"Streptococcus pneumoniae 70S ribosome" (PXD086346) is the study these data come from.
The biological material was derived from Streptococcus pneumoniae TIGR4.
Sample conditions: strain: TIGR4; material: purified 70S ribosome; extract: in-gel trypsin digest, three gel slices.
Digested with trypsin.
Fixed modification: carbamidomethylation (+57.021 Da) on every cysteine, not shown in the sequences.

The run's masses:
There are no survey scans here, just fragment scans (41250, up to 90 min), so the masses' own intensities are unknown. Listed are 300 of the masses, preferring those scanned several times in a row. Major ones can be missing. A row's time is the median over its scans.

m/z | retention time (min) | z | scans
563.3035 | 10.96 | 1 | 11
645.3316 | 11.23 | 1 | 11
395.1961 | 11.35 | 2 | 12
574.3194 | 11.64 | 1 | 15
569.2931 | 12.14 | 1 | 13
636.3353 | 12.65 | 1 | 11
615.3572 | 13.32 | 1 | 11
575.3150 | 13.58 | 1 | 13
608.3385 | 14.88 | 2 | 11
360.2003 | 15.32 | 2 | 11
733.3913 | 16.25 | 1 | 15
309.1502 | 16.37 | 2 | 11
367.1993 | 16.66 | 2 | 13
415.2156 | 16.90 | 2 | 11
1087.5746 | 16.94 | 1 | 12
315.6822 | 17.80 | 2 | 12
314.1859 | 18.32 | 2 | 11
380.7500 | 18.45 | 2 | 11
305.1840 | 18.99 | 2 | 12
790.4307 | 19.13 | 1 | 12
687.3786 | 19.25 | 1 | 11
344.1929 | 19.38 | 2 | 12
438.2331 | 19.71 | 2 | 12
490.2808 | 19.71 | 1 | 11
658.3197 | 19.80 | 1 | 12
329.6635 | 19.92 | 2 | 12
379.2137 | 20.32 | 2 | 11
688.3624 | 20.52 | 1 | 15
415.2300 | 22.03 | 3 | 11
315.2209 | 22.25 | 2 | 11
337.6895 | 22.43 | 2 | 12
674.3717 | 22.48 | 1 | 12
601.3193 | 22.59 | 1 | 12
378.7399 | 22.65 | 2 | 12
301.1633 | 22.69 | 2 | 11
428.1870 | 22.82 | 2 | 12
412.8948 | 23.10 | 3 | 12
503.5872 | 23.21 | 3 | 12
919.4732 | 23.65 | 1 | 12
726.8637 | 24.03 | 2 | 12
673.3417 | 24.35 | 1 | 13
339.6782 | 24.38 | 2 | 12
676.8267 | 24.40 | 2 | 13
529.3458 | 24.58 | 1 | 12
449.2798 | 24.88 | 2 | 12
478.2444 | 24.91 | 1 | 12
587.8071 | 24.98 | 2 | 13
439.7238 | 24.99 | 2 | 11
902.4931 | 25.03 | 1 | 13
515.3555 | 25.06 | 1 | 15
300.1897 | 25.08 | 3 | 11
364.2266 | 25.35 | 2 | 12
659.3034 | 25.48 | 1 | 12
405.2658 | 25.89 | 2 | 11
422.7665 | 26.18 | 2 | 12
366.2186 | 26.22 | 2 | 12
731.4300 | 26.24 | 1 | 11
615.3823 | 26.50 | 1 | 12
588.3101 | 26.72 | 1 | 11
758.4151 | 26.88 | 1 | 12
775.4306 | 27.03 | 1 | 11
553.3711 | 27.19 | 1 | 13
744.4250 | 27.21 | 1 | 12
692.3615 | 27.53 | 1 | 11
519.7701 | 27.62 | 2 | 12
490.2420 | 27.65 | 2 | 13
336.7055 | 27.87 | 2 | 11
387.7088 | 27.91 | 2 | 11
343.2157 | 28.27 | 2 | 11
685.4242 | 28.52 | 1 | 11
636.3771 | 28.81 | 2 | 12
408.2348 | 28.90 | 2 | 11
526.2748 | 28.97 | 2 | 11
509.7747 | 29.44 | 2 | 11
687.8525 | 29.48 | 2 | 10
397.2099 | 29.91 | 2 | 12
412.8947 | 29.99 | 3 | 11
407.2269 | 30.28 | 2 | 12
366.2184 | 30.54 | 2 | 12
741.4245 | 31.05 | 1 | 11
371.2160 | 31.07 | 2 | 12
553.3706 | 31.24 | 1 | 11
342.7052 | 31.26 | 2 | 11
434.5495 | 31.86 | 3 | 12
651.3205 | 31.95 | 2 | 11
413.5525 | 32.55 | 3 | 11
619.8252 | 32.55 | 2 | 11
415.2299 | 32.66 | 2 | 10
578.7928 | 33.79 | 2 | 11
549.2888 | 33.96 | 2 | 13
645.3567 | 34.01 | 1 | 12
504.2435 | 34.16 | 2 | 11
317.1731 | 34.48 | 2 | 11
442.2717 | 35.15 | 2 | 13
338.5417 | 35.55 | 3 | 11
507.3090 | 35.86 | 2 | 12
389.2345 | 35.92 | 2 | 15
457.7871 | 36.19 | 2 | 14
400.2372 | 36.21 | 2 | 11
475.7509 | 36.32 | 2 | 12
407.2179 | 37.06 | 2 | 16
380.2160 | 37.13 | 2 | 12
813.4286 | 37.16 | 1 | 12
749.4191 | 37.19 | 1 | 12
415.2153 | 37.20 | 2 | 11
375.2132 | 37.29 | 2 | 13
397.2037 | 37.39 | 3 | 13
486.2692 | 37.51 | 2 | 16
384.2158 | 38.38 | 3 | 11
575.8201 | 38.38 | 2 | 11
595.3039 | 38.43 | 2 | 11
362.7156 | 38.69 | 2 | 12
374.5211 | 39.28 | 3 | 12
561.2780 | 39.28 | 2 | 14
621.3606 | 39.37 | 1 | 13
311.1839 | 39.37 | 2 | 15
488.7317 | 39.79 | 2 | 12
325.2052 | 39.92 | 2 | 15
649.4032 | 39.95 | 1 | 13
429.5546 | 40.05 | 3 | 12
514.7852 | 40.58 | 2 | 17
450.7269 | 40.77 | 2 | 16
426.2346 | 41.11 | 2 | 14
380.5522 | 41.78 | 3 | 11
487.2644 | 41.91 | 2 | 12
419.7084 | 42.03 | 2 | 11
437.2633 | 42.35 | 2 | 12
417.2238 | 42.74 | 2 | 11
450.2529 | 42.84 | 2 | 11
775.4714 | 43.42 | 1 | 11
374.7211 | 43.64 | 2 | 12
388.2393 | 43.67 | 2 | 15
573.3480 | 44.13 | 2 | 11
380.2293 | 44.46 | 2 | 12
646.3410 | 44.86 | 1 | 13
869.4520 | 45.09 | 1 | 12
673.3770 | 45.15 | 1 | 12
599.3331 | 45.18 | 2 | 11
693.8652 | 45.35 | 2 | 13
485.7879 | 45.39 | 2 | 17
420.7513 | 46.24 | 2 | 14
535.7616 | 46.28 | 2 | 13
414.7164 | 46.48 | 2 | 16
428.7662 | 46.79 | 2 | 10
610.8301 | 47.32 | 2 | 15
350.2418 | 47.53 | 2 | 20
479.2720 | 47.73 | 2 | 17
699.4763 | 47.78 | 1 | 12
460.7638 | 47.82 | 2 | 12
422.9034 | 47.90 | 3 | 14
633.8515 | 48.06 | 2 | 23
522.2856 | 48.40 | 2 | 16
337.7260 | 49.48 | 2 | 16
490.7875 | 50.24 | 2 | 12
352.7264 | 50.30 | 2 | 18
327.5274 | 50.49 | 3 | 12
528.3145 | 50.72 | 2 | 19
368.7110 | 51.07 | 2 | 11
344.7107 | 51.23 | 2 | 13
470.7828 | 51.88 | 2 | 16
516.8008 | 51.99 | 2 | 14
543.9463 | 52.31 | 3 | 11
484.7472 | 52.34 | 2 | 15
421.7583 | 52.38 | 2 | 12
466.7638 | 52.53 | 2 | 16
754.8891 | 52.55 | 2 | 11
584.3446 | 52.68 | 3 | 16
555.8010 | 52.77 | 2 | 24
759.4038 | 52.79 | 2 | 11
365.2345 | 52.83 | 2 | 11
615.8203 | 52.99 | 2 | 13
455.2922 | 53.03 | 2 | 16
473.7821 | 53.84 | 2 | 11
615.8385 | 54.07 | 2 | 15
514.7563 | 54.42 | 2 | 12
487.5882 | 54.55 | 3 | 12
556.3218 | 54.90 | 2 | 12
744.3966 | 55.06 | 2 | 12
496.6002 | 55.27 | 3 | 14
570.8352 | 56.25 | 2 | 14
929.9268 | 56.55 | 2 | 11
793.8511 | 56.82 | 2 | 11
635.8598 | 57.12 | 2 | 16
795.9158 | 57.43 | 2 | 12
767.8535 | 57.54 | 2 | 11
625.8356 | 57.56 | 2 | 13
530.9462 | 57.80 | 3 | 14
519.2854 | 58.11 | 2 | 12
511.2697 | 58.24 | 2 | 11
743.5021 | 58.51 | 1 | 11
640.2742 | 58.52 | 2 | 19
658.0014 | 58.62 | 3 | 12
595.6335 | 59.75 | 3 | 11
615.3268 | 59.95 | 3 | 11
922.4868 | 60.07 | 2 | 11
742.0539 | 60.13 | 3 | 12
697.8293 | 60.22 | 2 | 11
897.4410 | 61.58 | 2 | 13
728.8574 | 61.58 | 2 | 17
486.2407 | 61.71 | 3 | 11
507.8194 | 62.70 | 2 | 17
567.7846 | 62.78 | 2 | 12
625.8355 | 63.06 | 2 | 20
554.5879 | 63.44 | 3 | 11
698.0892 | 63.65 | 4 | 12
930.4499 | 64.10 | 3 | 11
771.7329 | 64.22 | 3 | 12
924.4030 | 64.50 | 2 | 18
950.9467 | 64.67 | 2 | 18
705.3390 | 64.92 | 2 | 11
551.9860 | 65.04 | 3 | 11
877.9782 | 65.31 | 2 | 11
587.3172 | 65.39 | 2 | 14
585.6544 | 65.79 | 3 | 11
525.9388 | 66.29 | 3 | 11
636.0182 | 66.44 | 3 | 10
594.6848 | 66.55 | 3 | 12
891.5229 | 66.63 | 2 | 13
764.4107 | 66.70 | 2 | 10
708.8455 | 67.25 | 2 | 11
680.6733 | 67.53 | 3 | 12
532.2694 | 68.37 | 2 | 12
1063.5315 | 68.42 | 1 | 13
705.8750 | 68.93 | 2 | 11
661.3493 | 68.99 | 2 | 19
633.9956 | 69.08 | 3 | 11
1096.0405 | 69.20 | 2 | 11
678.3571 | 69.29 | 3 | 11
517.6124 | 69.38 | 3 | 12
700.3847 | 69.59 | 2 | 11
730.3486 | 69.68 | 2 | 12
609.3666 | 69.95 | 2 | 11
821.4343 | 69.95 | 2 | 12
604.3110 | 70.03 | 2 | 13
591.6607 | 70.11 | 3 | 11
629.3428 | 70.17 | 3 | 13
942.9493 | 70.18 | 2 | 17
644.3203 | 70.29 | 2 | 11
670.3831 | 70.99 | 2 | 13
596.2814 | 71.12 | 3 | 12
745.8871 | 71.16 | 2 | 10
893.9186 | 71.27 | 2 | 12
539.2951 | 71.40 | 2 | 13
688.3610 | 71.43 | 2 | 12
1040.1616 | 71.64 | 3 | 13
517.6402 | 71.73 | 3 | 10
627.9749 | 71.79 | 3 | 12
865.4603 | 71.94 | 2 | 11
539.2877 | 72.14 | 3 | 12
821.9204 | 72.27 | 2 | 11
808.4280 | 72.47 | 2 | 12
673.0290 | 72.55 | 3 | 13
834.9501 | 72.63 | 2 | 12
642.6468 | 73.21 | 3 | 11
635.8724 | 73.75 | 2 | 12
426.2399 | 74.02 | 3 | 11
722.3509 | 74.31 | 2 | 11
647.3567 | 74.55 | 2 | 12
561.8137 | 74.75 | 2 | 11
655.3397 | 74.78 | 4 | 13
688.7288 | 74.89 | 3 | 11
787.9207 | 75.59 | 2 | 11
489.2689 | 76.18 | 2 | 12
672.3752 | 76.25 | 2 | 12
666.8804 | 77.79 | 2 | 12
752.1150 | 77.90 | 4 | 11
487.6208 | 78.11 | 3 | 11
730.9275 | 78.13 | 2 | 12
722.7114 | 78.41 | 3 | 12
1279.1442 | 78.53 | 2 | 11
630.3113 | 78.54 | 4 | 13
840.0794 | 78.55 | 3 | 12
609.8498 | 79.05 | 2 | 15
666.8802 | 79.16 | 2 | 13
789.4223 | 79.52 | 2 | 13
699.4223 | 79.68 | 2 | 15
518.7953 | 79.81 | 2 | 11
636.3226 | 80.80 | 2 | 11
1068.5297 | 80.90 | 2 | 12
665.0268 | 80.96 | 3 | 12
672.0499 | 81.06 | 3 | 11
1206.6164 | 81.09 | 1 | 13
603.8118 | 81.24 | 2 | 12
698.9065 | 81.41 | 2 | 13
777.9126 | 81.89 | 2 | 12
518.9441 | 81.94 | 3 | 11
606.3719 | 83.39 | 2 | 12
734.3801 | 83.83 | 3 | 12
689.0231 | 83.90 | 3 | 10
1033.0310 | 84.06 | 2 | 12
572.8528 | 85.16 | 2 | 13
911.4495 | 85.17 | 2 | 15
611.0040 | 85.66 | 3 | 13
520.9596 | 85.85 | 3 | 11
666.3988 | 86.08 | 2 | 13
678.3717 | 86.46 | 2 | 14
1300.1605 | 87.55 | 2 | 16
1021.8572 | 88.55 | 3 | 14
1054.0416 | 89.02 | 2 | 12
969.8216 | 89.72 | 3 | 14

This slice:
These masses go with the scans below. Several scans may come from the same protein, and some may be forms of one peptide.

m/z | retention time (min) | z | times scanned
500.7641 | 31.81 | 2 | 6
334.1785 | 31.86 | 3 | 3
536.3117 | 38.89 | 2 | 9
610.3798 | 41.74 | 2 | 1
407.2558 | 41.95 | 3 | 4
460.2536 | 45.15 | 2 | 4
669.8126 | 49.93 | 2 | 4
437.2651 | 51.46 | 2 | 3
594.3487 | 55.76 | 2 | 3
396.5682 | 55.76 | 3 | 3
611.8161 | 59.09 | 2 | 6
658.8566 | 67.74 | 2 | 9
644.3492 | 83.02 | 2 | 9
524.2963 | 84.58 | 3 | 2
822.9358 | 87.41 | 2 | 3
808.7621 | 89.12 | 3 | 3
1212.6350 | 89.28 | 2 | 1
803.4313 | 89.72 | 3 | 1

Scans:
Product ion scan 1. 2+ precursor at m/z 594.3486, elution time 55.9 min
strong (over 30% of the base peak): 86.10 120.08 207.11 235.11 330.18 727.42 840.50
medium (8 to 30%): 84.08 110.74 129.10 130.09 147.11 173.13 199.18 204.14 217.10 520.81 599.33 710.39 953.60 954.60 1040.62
Fragment ions: [(147.11, "y1+ +K"), (204.14, "y2+ +G"), (727.42, "y7+"), (840.50, "y8+ +I"), (953.60, "y9+ +L"), (1040.62, "y10+ +S"), (520.81, "y10++"), (235.11, "b2+ +FS"), (129.10, "y1-H2O+"), (130.09, "y1-NH3+"), (710.39, "y7-NH3+"), (217.10, "b2-H2O+"), (330.18, "b3-H2O+"), (207.11, "a2+"), (84.08, "immonium K-NH3"), (86.10, "immonium L/I"), (120.08, "immonium F"), (954.60, "y9+ iso1")]
Call: FSLIGRPNVGK, 0.99

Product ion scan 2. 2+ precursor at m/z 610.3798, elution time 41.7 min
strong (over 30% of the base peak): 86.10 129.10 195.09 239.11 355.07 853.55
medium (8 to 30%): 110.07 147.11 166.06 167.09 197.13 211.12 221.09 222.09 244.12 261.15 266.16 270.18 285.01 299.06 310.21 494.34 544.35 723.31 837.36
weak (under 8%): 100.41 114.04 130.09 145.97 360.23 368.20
Fragment ions: [(147.11, "y1+ +K"), (261.15, "y2+ +N"), (544.35, "y5+ +LAV"), (853.55, "y8+ +PVI"), (239.11, "b2+ +TH"), (129.10, "y1-H2O+"), (130.09, "y1-NH3+"), (211.12, "a2+"), (197.13, "internal-PV"), (266.16, "internal-HK"), (310.21, "internal-PVI"), (494.34, "internal-PVILA"), (86.10, "immonium L/I"), (110.07, "immonium H")]
Call: THKPVILAVNK, 0.99

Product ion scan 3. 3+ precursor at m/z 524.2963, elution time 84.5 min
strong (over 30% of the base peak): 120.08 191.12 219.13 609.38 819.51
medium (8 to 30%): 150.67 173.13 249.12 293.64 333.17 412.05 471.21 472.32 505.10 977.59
Fragment ions: [(472.32, "y4+"), (609.38, "y5+ +H"), (819.51, "y7+ +PI"), (977.59, "y9+ +GT"), (191.12, "a2+"), (120.08, "immonium F")]
Call: AFVFEGTPIHLIAR, 0.90

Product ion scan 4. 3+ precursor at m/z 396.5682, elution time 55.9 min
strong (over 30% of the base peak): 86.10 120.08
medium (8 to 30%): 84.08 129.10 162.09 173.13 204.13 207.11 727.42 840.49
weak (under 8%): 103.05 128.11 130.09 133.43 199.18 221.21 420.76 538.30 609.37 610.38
Same neutral mass as scan 1, at another charge and at about the same time. Recurring here: scan 1's y2+, y7+ and y8+.
Fragment ions: [(204.13, "y2+ +GK"), (727.42, "y7+"), (840.49, "y8+ +I"), (420.76, "y8++"), (129.10, "y1-H2O+"), (130.09, "y1-NH3+"), (207.11, "a2+"), (84.08, "immonium K-NH3"), (86.10, "immonium L/I"), (120.08, "immonium F")]
Call: FSLIGRPNVGK, 0.90

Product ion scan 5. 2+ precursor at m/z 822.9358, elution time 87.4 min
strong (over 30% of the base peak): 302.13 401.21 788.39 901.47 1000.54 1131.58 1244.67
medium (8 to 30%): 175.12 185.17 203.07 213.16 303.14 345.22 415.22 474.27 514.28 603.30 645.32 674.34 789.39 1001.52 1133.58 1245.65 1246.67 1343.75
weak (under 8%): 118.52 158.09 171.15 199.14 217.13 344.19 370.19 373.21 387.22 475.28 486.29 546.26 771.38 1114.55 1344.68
Fragment ions: [(175.12, "y1+ +R"), (345.22, "y3+ +GI"), (474.27, "y4+ +E"), (603.30, "y5+ +E"), (674.34, "y6+ +A"), (788.39, "y7+ +N"), (901.47, "y8+ +I"), (1000.54, "y9+ +V"), (1131.58, "y10+ +M"), (1244.67, "y11+ +L"), (1343.75, "y12+ +V"), (203.07, "b2+ +SD"), (401.21, "b4+ +VV"), (514.28, "b5+ +L"), (645.32, "b6+ +M"), (158.09, "y1-NH3+"), (771.38, "y7-NH3+"), (1114.55, "y10-NH3+"), (373.21, "a4+"), (486.29, "a5+"), (185.17, "internal-VL-CO"), (213.16, "internal-VL")]
Call: SDVVLMVINAEEGIR, 0.99

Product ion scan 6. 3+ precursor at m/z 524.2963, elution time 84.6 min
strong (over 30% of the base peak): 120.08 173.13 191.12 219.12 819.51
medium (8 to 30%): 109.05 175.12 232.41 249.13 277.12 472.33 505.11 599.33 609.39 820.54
The same precursor as scan 3 and at about the same time. The peaks in common include that scan's y4+, y5+ and y7+.
Fragment ions: [(175.12, "y1+ +R"), (472.33, "y4+ +LIA"), (609.39, "y5+ +H"), (819.51, "y7+ +PI"), (191.12, "a2+"), (277.12, "internal-FE"), (120.08, "immonium F")]
Call: AFVFEGTPIHLIAR, 0.90

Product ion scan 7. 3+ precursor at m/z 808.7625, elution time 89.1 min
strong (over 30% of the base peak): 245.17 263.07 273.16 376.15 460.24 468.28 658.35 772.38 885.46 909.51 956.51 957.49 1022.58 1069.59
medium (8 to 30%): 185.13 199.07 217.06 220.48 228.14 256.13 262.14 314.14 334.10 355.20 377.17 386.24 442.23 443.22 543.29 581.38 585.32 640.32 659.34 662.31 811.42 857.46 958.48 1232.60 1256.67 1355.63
Fragment ions: [(262.14, "y2+ +DK"), (460.24, "y4+ +PT"), (658.35, "y6+ +PT"), (772.38, "y7+ +N"), (885.46, "y8+ +I"), (956.51, "y9+ +A"), (1069.59, "y10+ +I"), (468.28, "b5+"), (909.51, "b9+"), (1022.58, "b10+ +I"), (442.23, "y4-H2O+"), (640.32, "y6-H2O+"), (185.13, "internal-AI"), (228.14, "internal-LN"), (256.13, "internal-PSA"), (263.07, "internal-M(+15.99)D"), (314.14, "internal-PTD"), (334.10, "internal-M(+15.99)DA"), (355.20, "internal-PSAV"), (376.15, "internal-IM(+15.99)D")]
Call: IPSAVLNDVIM(+15.99)DAIAINPTPTDK, 0.90

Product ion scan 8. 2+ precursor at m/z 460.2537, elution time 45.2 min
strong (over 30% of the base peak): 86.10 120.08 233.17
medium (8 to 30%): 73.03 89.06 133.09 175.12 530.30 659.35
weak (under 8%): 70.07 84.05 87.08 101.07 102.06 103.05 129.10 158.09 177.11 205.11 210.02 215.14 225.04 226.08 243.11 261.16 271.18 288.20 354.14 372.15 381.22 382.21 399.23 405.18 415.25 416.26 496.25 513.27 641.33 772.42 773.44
Fragment ions: [(175.12, "y1+ +R"), (288.20, "y2+ +I"), (416.26, "y3+ +Q"), (530.30, "y4+ +N"), (659.35, "y5+ +E"), (261.16, "b2+ +FL"), (158.09, "y1-NH3+"), (271.18, "y2-NH3+"), (399.23, "y3-NH3+"), (513.27, "y4-NH3+"), (641.33, "y5-H2O+"), (233.17, "a2+"), (243.11, "internal-NQ"), (354.14, "internal-ENQ-H2O"), (372.15, "internal-ENQ"), (84.05, "immonium E-H2O"), (86.10, "immonium L/I"), (101.07, "immonium Q"), (102.06, "immonium E"), (120.08, "immonium F")]
Call: FLENQIR, 0.99

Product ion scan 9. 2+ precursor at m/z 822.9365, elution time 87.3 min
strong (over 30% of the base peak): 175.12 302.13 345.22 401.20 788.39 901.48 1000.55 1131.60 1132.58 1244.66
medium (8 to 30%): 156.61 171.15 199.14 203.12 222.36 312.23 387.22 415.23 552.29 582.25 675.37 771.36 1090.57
The same precursor as scan 5 and at about the same time. Recurring here: scan 5's b4+, y1+, y3+, y7+, y8+, y9+, y10+ and y11+.
Fragment ions: [(175.12, "y1+ +R"), (345.22, "y3+ +GI"), (788.39, "y7+"), (901.48, "y8+ +I"), (1000.55, "y9+ +V"), (1131.60, "y10+ +M"), (1244.66, "y11+ +L"), (302.13, "b3+ +SDV"), (401.20, "b4+ +V"), (771.36, "y7-NH3+"), (312.23, "internal-VVL")]
Call: SDVVLMVINAEEGIR, 0.99

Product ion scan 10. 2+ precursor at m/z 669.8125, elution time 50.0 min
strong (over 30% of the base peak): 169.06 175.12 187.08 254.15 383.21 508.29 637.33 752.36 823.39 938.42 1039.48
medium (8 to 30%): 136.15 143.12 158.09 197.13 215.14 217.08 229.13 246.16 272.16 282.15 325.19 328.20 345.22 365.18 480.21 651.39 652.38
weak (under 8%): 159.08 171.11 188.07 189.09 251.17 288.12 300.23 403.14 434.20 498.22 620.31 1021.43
Fragment ions: [(175.12, "y1+ +R"), (246.16, "y2+ +A"), (345.22, "y3+ +V"), (508.29, "y4+ +Y"), (637.33, "y5+ +E"), (752.36, "y6+ +D"), (823.39, "y7+ +A"), (938.42, "y8+ +D"), (1039.48, "y9+ +T"), (158.09, "y1-NH3+"), (229.13, "y2-NH3+"), (328.20, "y3-NH3+"), (620.31, "y5-NH3+"), (169.06, "b2-H2O+"), (282.15, "b3-H2O+"), (498.22, "b5-H2O+"), (159.08, "a2+"), (272.16, "a3+"), (143.12, "internal-GI-CO"), (171.11, "internal-GI"), (189.09, "internal-TD-CO"), (197.13, "internal-IT-H2O"), (215.14, "internal-IT"), (217.08, "internal-TD")]
Call: EGITDADEYVAR, 0.99

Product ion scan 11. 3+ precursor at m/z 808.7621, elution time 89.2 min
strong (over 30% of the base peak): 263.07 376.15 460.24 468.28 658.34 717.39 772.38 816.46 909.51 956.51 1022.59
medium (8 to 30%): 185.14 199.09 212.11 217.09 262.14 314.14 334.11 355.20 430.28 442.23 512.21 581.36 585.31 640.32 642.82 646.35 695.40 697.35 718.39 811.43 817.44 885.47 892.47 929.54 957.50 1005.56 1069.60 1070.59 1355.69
The same precursor as scan 7 and at about the same time. The peaks in common include scan 7's b10+, y2+, y4+, y6+, y7+, y8+, y9+ and y10+.
Fragment ions: [(262.14, "y2+ +DK"), (460.24, "y4+ +PT"), (658.34, "y6+ +PT"), (772.38, "y7+ +N"), (885.47, "y8+ +I"), (956.51, "y9+ +A"), (1069.60, "y10+ +I"), (468.28, "b5+"), (581.36, "b6+ +L"), (909.51, "b9+ +NDV"), (1022.59, "b10+ +I"), (1355.69, "b13+ +M(+15.99)DA"), (442.23, "y4-H2O+"), (640.32, "y6-H2O+"), (892.47, "b9-NH3+"), (1005.56, "b10-NH3+"), (314.14, "internal-PTD"), (334.11, "internal-M(+15.99)DA"), (376.15, "internal-IM(+15.99)D")]
Call: IPSAVLNDVIM(+15.99)DAIAINPTPTDK, 0.99

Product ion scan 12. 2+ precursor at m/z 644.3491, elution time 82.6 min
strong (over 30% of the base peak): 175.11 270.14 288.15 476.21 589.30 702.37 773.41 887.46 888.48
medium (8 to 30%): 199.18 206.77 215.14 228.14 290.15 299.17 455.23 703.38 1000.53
Fragment ions: [(290.15, "y2+ +DR"), (476.21, "y4+ +GE"), (589.30, "y5+ +L"), (702.37, "y6+ +I"), (773.41, "y7+ +A"), (887.46, "y8+ +N"), (1000.53, "y9+ +I"), (288.15, "b3+ +SSL"), (270.14, "b3-H2O+"), (299.17, "internal-INA")]
Call: SSLINAILGEDR, 0.99

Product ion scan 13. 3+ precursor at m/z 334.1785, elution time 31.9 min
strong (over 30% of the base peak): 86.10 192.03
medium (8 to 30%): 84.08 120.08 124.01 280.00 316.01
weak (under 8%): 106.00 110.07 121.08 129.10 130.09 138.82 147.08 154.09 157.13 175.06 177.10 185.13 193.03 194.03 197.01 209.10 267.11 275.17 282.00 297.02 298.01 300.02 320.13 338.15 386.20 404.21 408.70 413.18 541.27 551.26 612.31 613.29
Fragment ions: [(275.17, "y3+ +AGK"), (404.21, "y4+ +E"), (541.27, "y5+ +H"), (612.31, "y6+ +A"), (408.70, "y8++ +GF"), (185.13, "b2+ +IA"), (129.10, "y1-H2O+"), (130.09, "y1-NH3+"), (386.20, "y4-H2O+"), (157.13, "a2+"), (320.13, "internal-AHE-H2O"), (338.15, "internal-AHE"), (84.08, "immonium K-NH3"), (86.10, "immonium L/I"), (110.07, "immonium H"), (120.08, "immonium F"), (121.08, "immonium F iso1")]
Call: IAGFAHEAGK, 0.99

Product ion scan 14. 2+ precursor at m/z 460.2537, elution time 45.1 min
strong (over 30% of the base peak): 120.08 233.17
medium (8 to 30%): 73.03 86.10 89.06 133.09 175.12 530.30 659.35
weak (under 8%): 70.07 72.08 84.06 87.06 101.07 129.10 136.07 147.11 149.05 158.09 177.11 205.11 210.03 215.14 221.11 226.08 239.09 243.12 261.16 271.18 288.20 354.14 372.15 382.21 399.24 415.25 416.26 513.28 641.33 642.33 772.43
Same precursor as scan 8 and at about the same time. Recurring here: scan 8's b2+, y1+, y2+, y3+, y4+ and y5+.
Fragment ions: [(175.12, "y1+ +R"), (288.20, "y2+ +I"), (416.26, "y3+ +Q"), (530.30, "y4+ +N"), (659.35, "y5+ +E"), (772.43, "y6+ +L"), (261.16, "b2+ +FL"), (158.09, "y1-NH3+"), (271.18, "y2-NH3+"), (399.24, "y3-NH3+"), (513.28, "y4-NH3+"), (641.33, "y5-H2O+"), (642.33, "y5-NH3+"), (233.17, "a2+"), (354.14, "internal-ENQ-H2O"), (372.15, "internal-ENQ"), (86.10, "immonium L/I"), (101.07, "immonium Q"), (120.08, "immonium F")]
Call: FLENQIR, 0.99

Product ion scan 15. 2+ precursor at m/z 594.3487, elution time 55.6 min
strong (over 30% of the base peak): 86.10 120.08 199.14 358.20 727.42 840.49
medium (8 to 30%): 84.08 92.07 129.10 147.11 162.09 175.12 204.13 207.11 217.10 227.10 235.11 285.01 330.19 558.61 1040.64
The same neutral mass as scan 4, in a different charge state and at about the same time. Recurring here: that scan's y2+, y7+ and y8+.
Fragment ions: [(147.11, "y1+ +K"), (204.13, "y2+ +G"), (727.42, "y7+"), (840.49, "y8+ +I"), (1040.64, "y10+ +SL"), (235.11, "b2+ +FS"), (129.10, "y1-H2O+"), (217.10, "b2-H2O+"), (330.19, "b3-H2O+"), (207.11, "a2+"), (84.08, "immonium K-NH3"), (86.10, "immonium L/I"), (120.08, "immonium F")]
Call: FSLIGRPNVGK, 0.99

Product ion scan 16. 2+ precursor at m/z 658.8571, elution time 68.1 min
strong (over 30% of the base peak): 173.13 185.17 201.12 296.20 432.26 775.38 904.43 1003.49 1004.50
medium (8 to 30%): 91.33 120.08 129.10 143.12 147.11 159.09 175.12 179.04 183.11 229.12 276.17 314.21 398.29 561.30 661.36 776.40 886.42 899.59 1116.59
Fragment ions: [(175.12, "y1+ +R"), (276.17, "y2+ +T"), (432.26, "y4+ +GV"), (561.30, "y5+ +E"), (775.38, "y7+ +DV"), (904.43, "y8+ +E"), (1003.49, "y9+ +V"), (1116.59, "y10+ +I"), (201.12, "b2+ +IS"), (314.21, "b3+ +I"), (886.42, "y8-H2O+"), (183.11, "b2-H2O+"), (296.20, "b3-H2O+"), (173.13, "a2+"), (229.12, "internal-VE")]
Call: ISIVEDVEGVTR, 0.99

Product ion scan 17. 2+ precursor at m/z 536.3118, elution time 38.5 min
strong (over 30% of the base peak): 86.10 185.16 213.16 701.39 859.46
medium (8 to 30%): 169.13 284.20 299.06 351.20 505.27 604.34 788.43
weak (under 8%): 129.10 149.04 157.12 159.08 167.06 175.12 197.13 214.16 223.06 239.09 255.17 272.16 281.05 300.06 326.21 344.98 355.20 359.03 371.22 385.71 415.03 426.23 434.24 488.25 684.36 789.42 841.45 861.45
Fragment ions: [(175.12, "y1+ +R"), (434.24, "y4+ +GTT"), (505.27, "y5+ +A"), (604.34, "y6+ +V"), (701.39, "y7+ +P"), (351.20, "y7++"), (788.43, "y8+ +S"), (859.46, "y9+ +A"), (213.16, "b2+ +VI"), (284.20, "b3+ +A"), (488.25, "y5-NH3+"), (684.36, "y7-NH3+"), (385.71, "y8-H2O++"), (841.45, "y9-H2O+"), (185.16, "a2+"), (159.08, "internal-AS"), (169.13, "internal-PV-CO"), (197.13, "internal-PV"), (272.16, "internal-IAS"), (355.20, "internal-ASPV"), (426.23, "internal-PVAGT"), (86.10, "immonium L/I")]
Call: VIASPVAGTTR, 0.99

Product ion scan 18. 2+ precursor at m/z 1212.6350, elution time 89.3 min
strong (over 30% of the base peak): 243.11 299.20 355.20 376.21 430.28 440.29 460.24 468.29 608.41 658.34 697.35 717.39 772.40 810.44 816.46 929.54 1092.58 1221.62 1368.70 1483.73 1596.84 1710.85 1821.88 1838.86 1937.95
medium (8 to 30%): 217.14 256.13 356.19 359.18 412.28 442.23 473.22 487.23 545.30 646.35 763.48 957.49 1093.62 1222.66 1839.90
Same neutral mass as scan 11, in a different charge state and at about the same time. Recurring here: scan 11's b5+, y4+ and y6+.
Fragment ions: [(460.24, "y4+"), (658.34, "y6+ +PT"), (468.29, "b5+"), (810.44, "b8+ +LND"), (442.23, "y4-H2O+"), (1596.84, "y15-H2O+"), (440.29, "a5+")]
Call: IPSAVLNDVIM(+15.99)DAIAINPTPTDK, 0.60

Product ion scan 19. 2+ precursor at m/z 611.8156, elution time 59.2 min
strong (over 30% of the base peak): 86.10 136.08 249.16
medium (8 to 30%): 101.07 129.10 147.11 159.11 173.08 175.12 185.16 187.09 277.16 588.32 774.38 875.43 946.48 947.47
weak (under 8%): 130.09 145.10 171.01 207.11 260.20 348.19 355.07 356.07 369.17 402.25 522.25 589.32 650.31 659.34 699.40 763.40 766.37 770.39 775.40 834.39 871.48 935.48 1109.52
Fragment ions: [(175.12, "y1+ +R"), (588.32, "y4+ +WLN"), (774.38, "y6+ +GE"), (875.43, "y7+ +T"), (946.48, "y8+ +A"), (1109.52, "y9+ +Y"), (277.16, "b2+ +IY"), (348.19, "b3+ +A"), (249.16, "a2+"), (86.10, "immonium L/I"), (136.08, "immonium Y")]
Call: IYATGEWLNR, 0.99

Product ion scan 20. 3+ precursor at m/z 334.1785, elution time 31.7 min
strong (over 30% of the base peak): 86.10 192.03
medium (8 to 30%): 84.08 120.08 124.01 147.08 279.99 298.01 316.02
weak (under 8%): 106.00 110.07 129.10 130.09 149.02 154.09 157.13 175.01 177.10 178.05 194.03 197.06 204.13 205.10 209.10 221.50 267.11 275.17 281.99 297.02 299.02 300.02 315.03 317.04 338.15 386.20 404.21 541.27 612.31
The same precursor as scan 13 and at about the same time. The peaks in common include that scan's y3+, y4+, y5+ and y6+.
Fragment ions: [(204.13, "y2+ +GK"), (275.17, "y3+ +A"), (404.21, "y4+ +E"), (541.27, "y5+ +H"), (612.31, "y6+ +A"), (129.10, "y1-H2O+"), (130.09, "y1-NH3+"), (386.20, "y4-H2O+"), (157.13, "a2+"), (338.15, "internal-AHE"), (84.08, "immonium K-NH3"), (86.10, "immonium L/I"), (110.07, "immonium H"), (120.08, "immonium F")]
Call: IAGFAHEAGK, 0.99

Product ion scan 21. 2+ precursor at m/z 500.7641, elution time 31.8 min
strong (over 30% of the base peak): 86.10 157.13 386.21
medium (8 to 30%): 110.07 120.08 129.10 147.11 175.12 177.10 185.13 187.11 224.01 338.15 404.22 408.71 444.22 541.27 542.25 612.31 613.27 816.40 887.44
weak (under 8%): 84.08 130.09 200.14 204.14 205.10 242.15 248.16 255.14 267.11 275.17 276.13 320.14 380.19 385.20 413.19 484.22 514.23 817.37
Same neutral mass as scan 13, in a different charge state and at about the same time. Recurring here: that scan's b2+, y3+, y4+, y5+, y6+ and y8++.
Fragment ions: [(147.11, "y1+ +K"), (204.14, "y2+ +G"), (275.17, "y3+ +A"), (404.22, "y4+ +E"), (541.27, "y5+ +H"), (612.31, "y6+ +A"), (380.19, "y7++ +F"), (816.40, "y8+ +G"), (408.71, "y8++"), (887.44, "y9+ +A"), (444.22, "y9++"), (185.13, "b2+ +IA"), (242.15, "b3+ +G"), (129.10, "y1-H2O+"), (130.09, "y1-NH3+"), (187.11, "y2-NH3+"), (157.13, "a2+"), (177.10, "internal-GF-CO"), (205.10, "internal-GF"), (267.11, "internal-HE"), (338.15, "internal-AHE"), (413.19, "internal-GFAH"), (84.08, "immonium K-NH3"), (86.10, "immonium L/I"), (110.07, "immonium H"), (120.08, "immonium F")]
Call: IAGFAHEAGK, 0.99

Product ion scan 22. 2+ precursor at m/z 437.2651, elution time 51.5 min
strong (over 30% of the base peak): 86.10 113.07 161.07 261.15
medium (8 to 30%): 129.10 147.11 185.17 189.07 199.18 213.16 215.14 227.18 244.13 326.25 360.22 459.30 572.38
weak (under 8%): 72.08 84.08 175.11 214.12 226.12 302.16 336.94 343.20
Fragment ions: [(147.11, "y1+ +K"), (261.15, "y2+ +N"), (360.22, "y3+ +V"), (459.30, "y4+ +V"), (572.38, "y5+ +I"), (189.07, "b2+ +GM"), (302.16, "b3+ +I"), (129.10, "y1-H2O+"), (244.13, "y2-NH3+"), (343.20, "y3-NH3+"), (161.07, "a2+"), (185.17, "internal-IV-CO"), (199.18, "internal-II-CO"), (213.16, "internal-IV"), (227.18, "internal-II"), (326.25, "internal-IIV"), (72.08, "immonium V"), (84.08, "immonium K-NH3"), (86.10, "immonium L/I")]
Call: GMIIVVNK, 0.99

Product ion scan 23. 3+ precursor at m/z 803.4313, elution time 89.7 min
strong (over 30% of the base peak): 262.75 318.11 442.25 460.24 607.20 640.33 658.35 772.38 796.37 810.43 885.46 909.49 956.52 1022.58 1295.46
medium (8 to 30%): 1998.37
Relative to scan 11, this peptide measures about 15.99 Da lighter. Shared peaks include that scan's b9+, b10+, y4+, y6+, y7+, y8+ and y9+.
Fragment ions: [(460.24, "y4+"), (658.35, "y6+ +PT"), (772.38, "y7+ +N"), (885.46, "y8+ +I"), (956.52, "y9+ +A"), (810.43, "b8+"), (909.49, "b9+ +V"), (1022.58, "b10+ +I"), (640.33, "y6-H2O+")]
Call: IPSAVLNDVIMDAIAINPTPTDK, 0.90

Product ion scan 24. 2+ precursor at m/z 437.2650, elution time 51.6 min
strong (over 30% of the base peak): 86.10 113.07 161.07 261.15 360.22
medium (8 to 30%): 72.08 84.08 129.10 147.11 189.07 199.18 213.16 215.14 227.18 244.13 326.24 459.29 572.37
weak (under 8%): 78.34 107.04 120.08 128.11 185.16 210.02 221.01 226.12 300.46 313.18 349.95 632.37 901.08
Same precursor as scan 22 and at about the same time. Shared peaks include that scan's b2+, y1+, y2+, y3+, y4+ and y5+.
Fragment ions: [(147.11, "y1+ +K"), (261.15, "y2+ +N"), (360.22, "y3+ +V"), (459.29, "y4+ +V"), (572.37, "y5+ +I"), (189.07, "b2+ +GM"), (129.10, "y1-H2O+"), (244.13, "y2-NH3+"), (161.07, "a2+"), (185.16, "internal-IV-CO"), (199.18, "internal-II-CO"), (213.16, "internal-IV"), (227.18, "internal-II"), (313.18, "internal-VVN"), (326.24, "internal-IIV"), (72.08, "immonium V"), (84.08, "immonium K-NH3"), (86.10, "immonium L/I")]
Call: GMIIVVNK, 0.99

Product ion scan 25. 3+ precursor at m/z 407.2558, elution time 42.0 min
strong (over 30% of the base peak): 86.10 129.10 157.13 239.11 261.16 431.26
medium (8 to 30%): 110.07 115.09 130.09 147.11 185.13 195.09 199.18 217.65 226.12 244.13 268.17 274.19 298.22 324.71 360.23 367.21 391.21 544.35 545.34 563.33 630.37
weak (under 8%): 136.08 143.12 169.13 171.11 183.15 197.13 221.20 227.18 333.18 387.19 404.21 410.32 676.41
The same neutral mass as scan 2, in a different charge state and at about the same time. Shared peaks include that scan's b2+, y1+, y2+ and y5+.
Fragment ions: [(147.11, "y1+ +K"), (261.16, "y2+ +N"), (360.23, "y3+ +V"), (431.26, "y4+ +A"), (544.35, "y5+ +L"), (239.11, "b2+ +TH"), (367.21, "b3+ +K"), (563.33, "b5+ +PV"), (676.41, "b6+ +I"), (129.10, "y1-H2O+"), (130.09, "y1-NH3+"), (244.13, "y2-NH3+"), (143.12, "internal-AV-CO"), (157.13, "internal-LA-CO"), (169.13, "internal-PV-CO"), (171.11, "internal-AV"), (185.13, "internal-LA"), (197.13, "internal-PV"), (199.18, "internal-IL-CO"), (227.18, "internal-IL"), (298.22, "internal-ILA"), (86.10, "immonium L/I"), (110.07, "immonium H")]
Call: THKPVILAVNK, 0.99

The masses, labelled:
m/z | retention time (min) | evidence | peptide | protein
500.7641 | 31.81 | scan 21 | IAGFAHEAGK | der
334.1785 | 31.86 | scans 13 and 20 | IAGFAHEAGK | der
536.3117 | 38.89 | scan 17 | VIASPVAGTTR | der
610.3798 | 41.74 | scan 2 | THKPVILAVNK | der
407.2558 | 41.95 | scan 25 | THKPVILAVNK | der
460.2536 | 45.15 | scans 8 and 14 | FLENQIR | der
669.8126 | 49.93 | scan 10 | EGITDADEYVAR | der
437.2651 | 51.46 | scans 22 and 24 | GMIIVVNK | der
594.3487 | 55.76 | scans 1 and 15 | FSLIGRPNVGK | der
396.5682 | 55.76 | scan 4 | FSLIGRPNVGK | der
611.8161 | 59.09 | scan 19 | IYATGEWLNR | der
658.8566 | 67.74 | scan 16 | ISIVEDVEGVTR | der
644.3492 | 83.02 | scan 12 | SSLINAILGEDR | der
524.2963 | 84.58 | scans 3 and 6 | AFVFEGTPIHLIAR | der
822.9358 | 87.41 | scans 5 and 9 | SDVVLMVINAEEGIR | der
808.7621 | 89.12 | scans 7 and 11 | IPSAVLNDVIM(+15.99)DAIAINPTPTDK | der
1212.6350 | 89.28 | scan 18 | IPSAVLNDVIM(+15.99)DAIAINPTPTDK (uncertain) | der, if the peptide is right
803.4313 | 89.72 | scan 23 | IPSAVLNDVIMDAIAINPTPTDK | der

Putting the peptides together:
- Scans 1, 2, 3, 4, 5, 6, 7, 8, 9, 10, 11, 12, 13, 14, 15, 16, 17, 19, 20, 21, 22, 23, 24 and 25: 13 peptides of GTPase Der (der, P64062). These scans cover residues 28-39, 42-51, 94-105, 110-120, 177-210, 258-272, 278-295, 354-376, 412-418 and 420-433 of its 436 residues. Scan 18 may belong here too.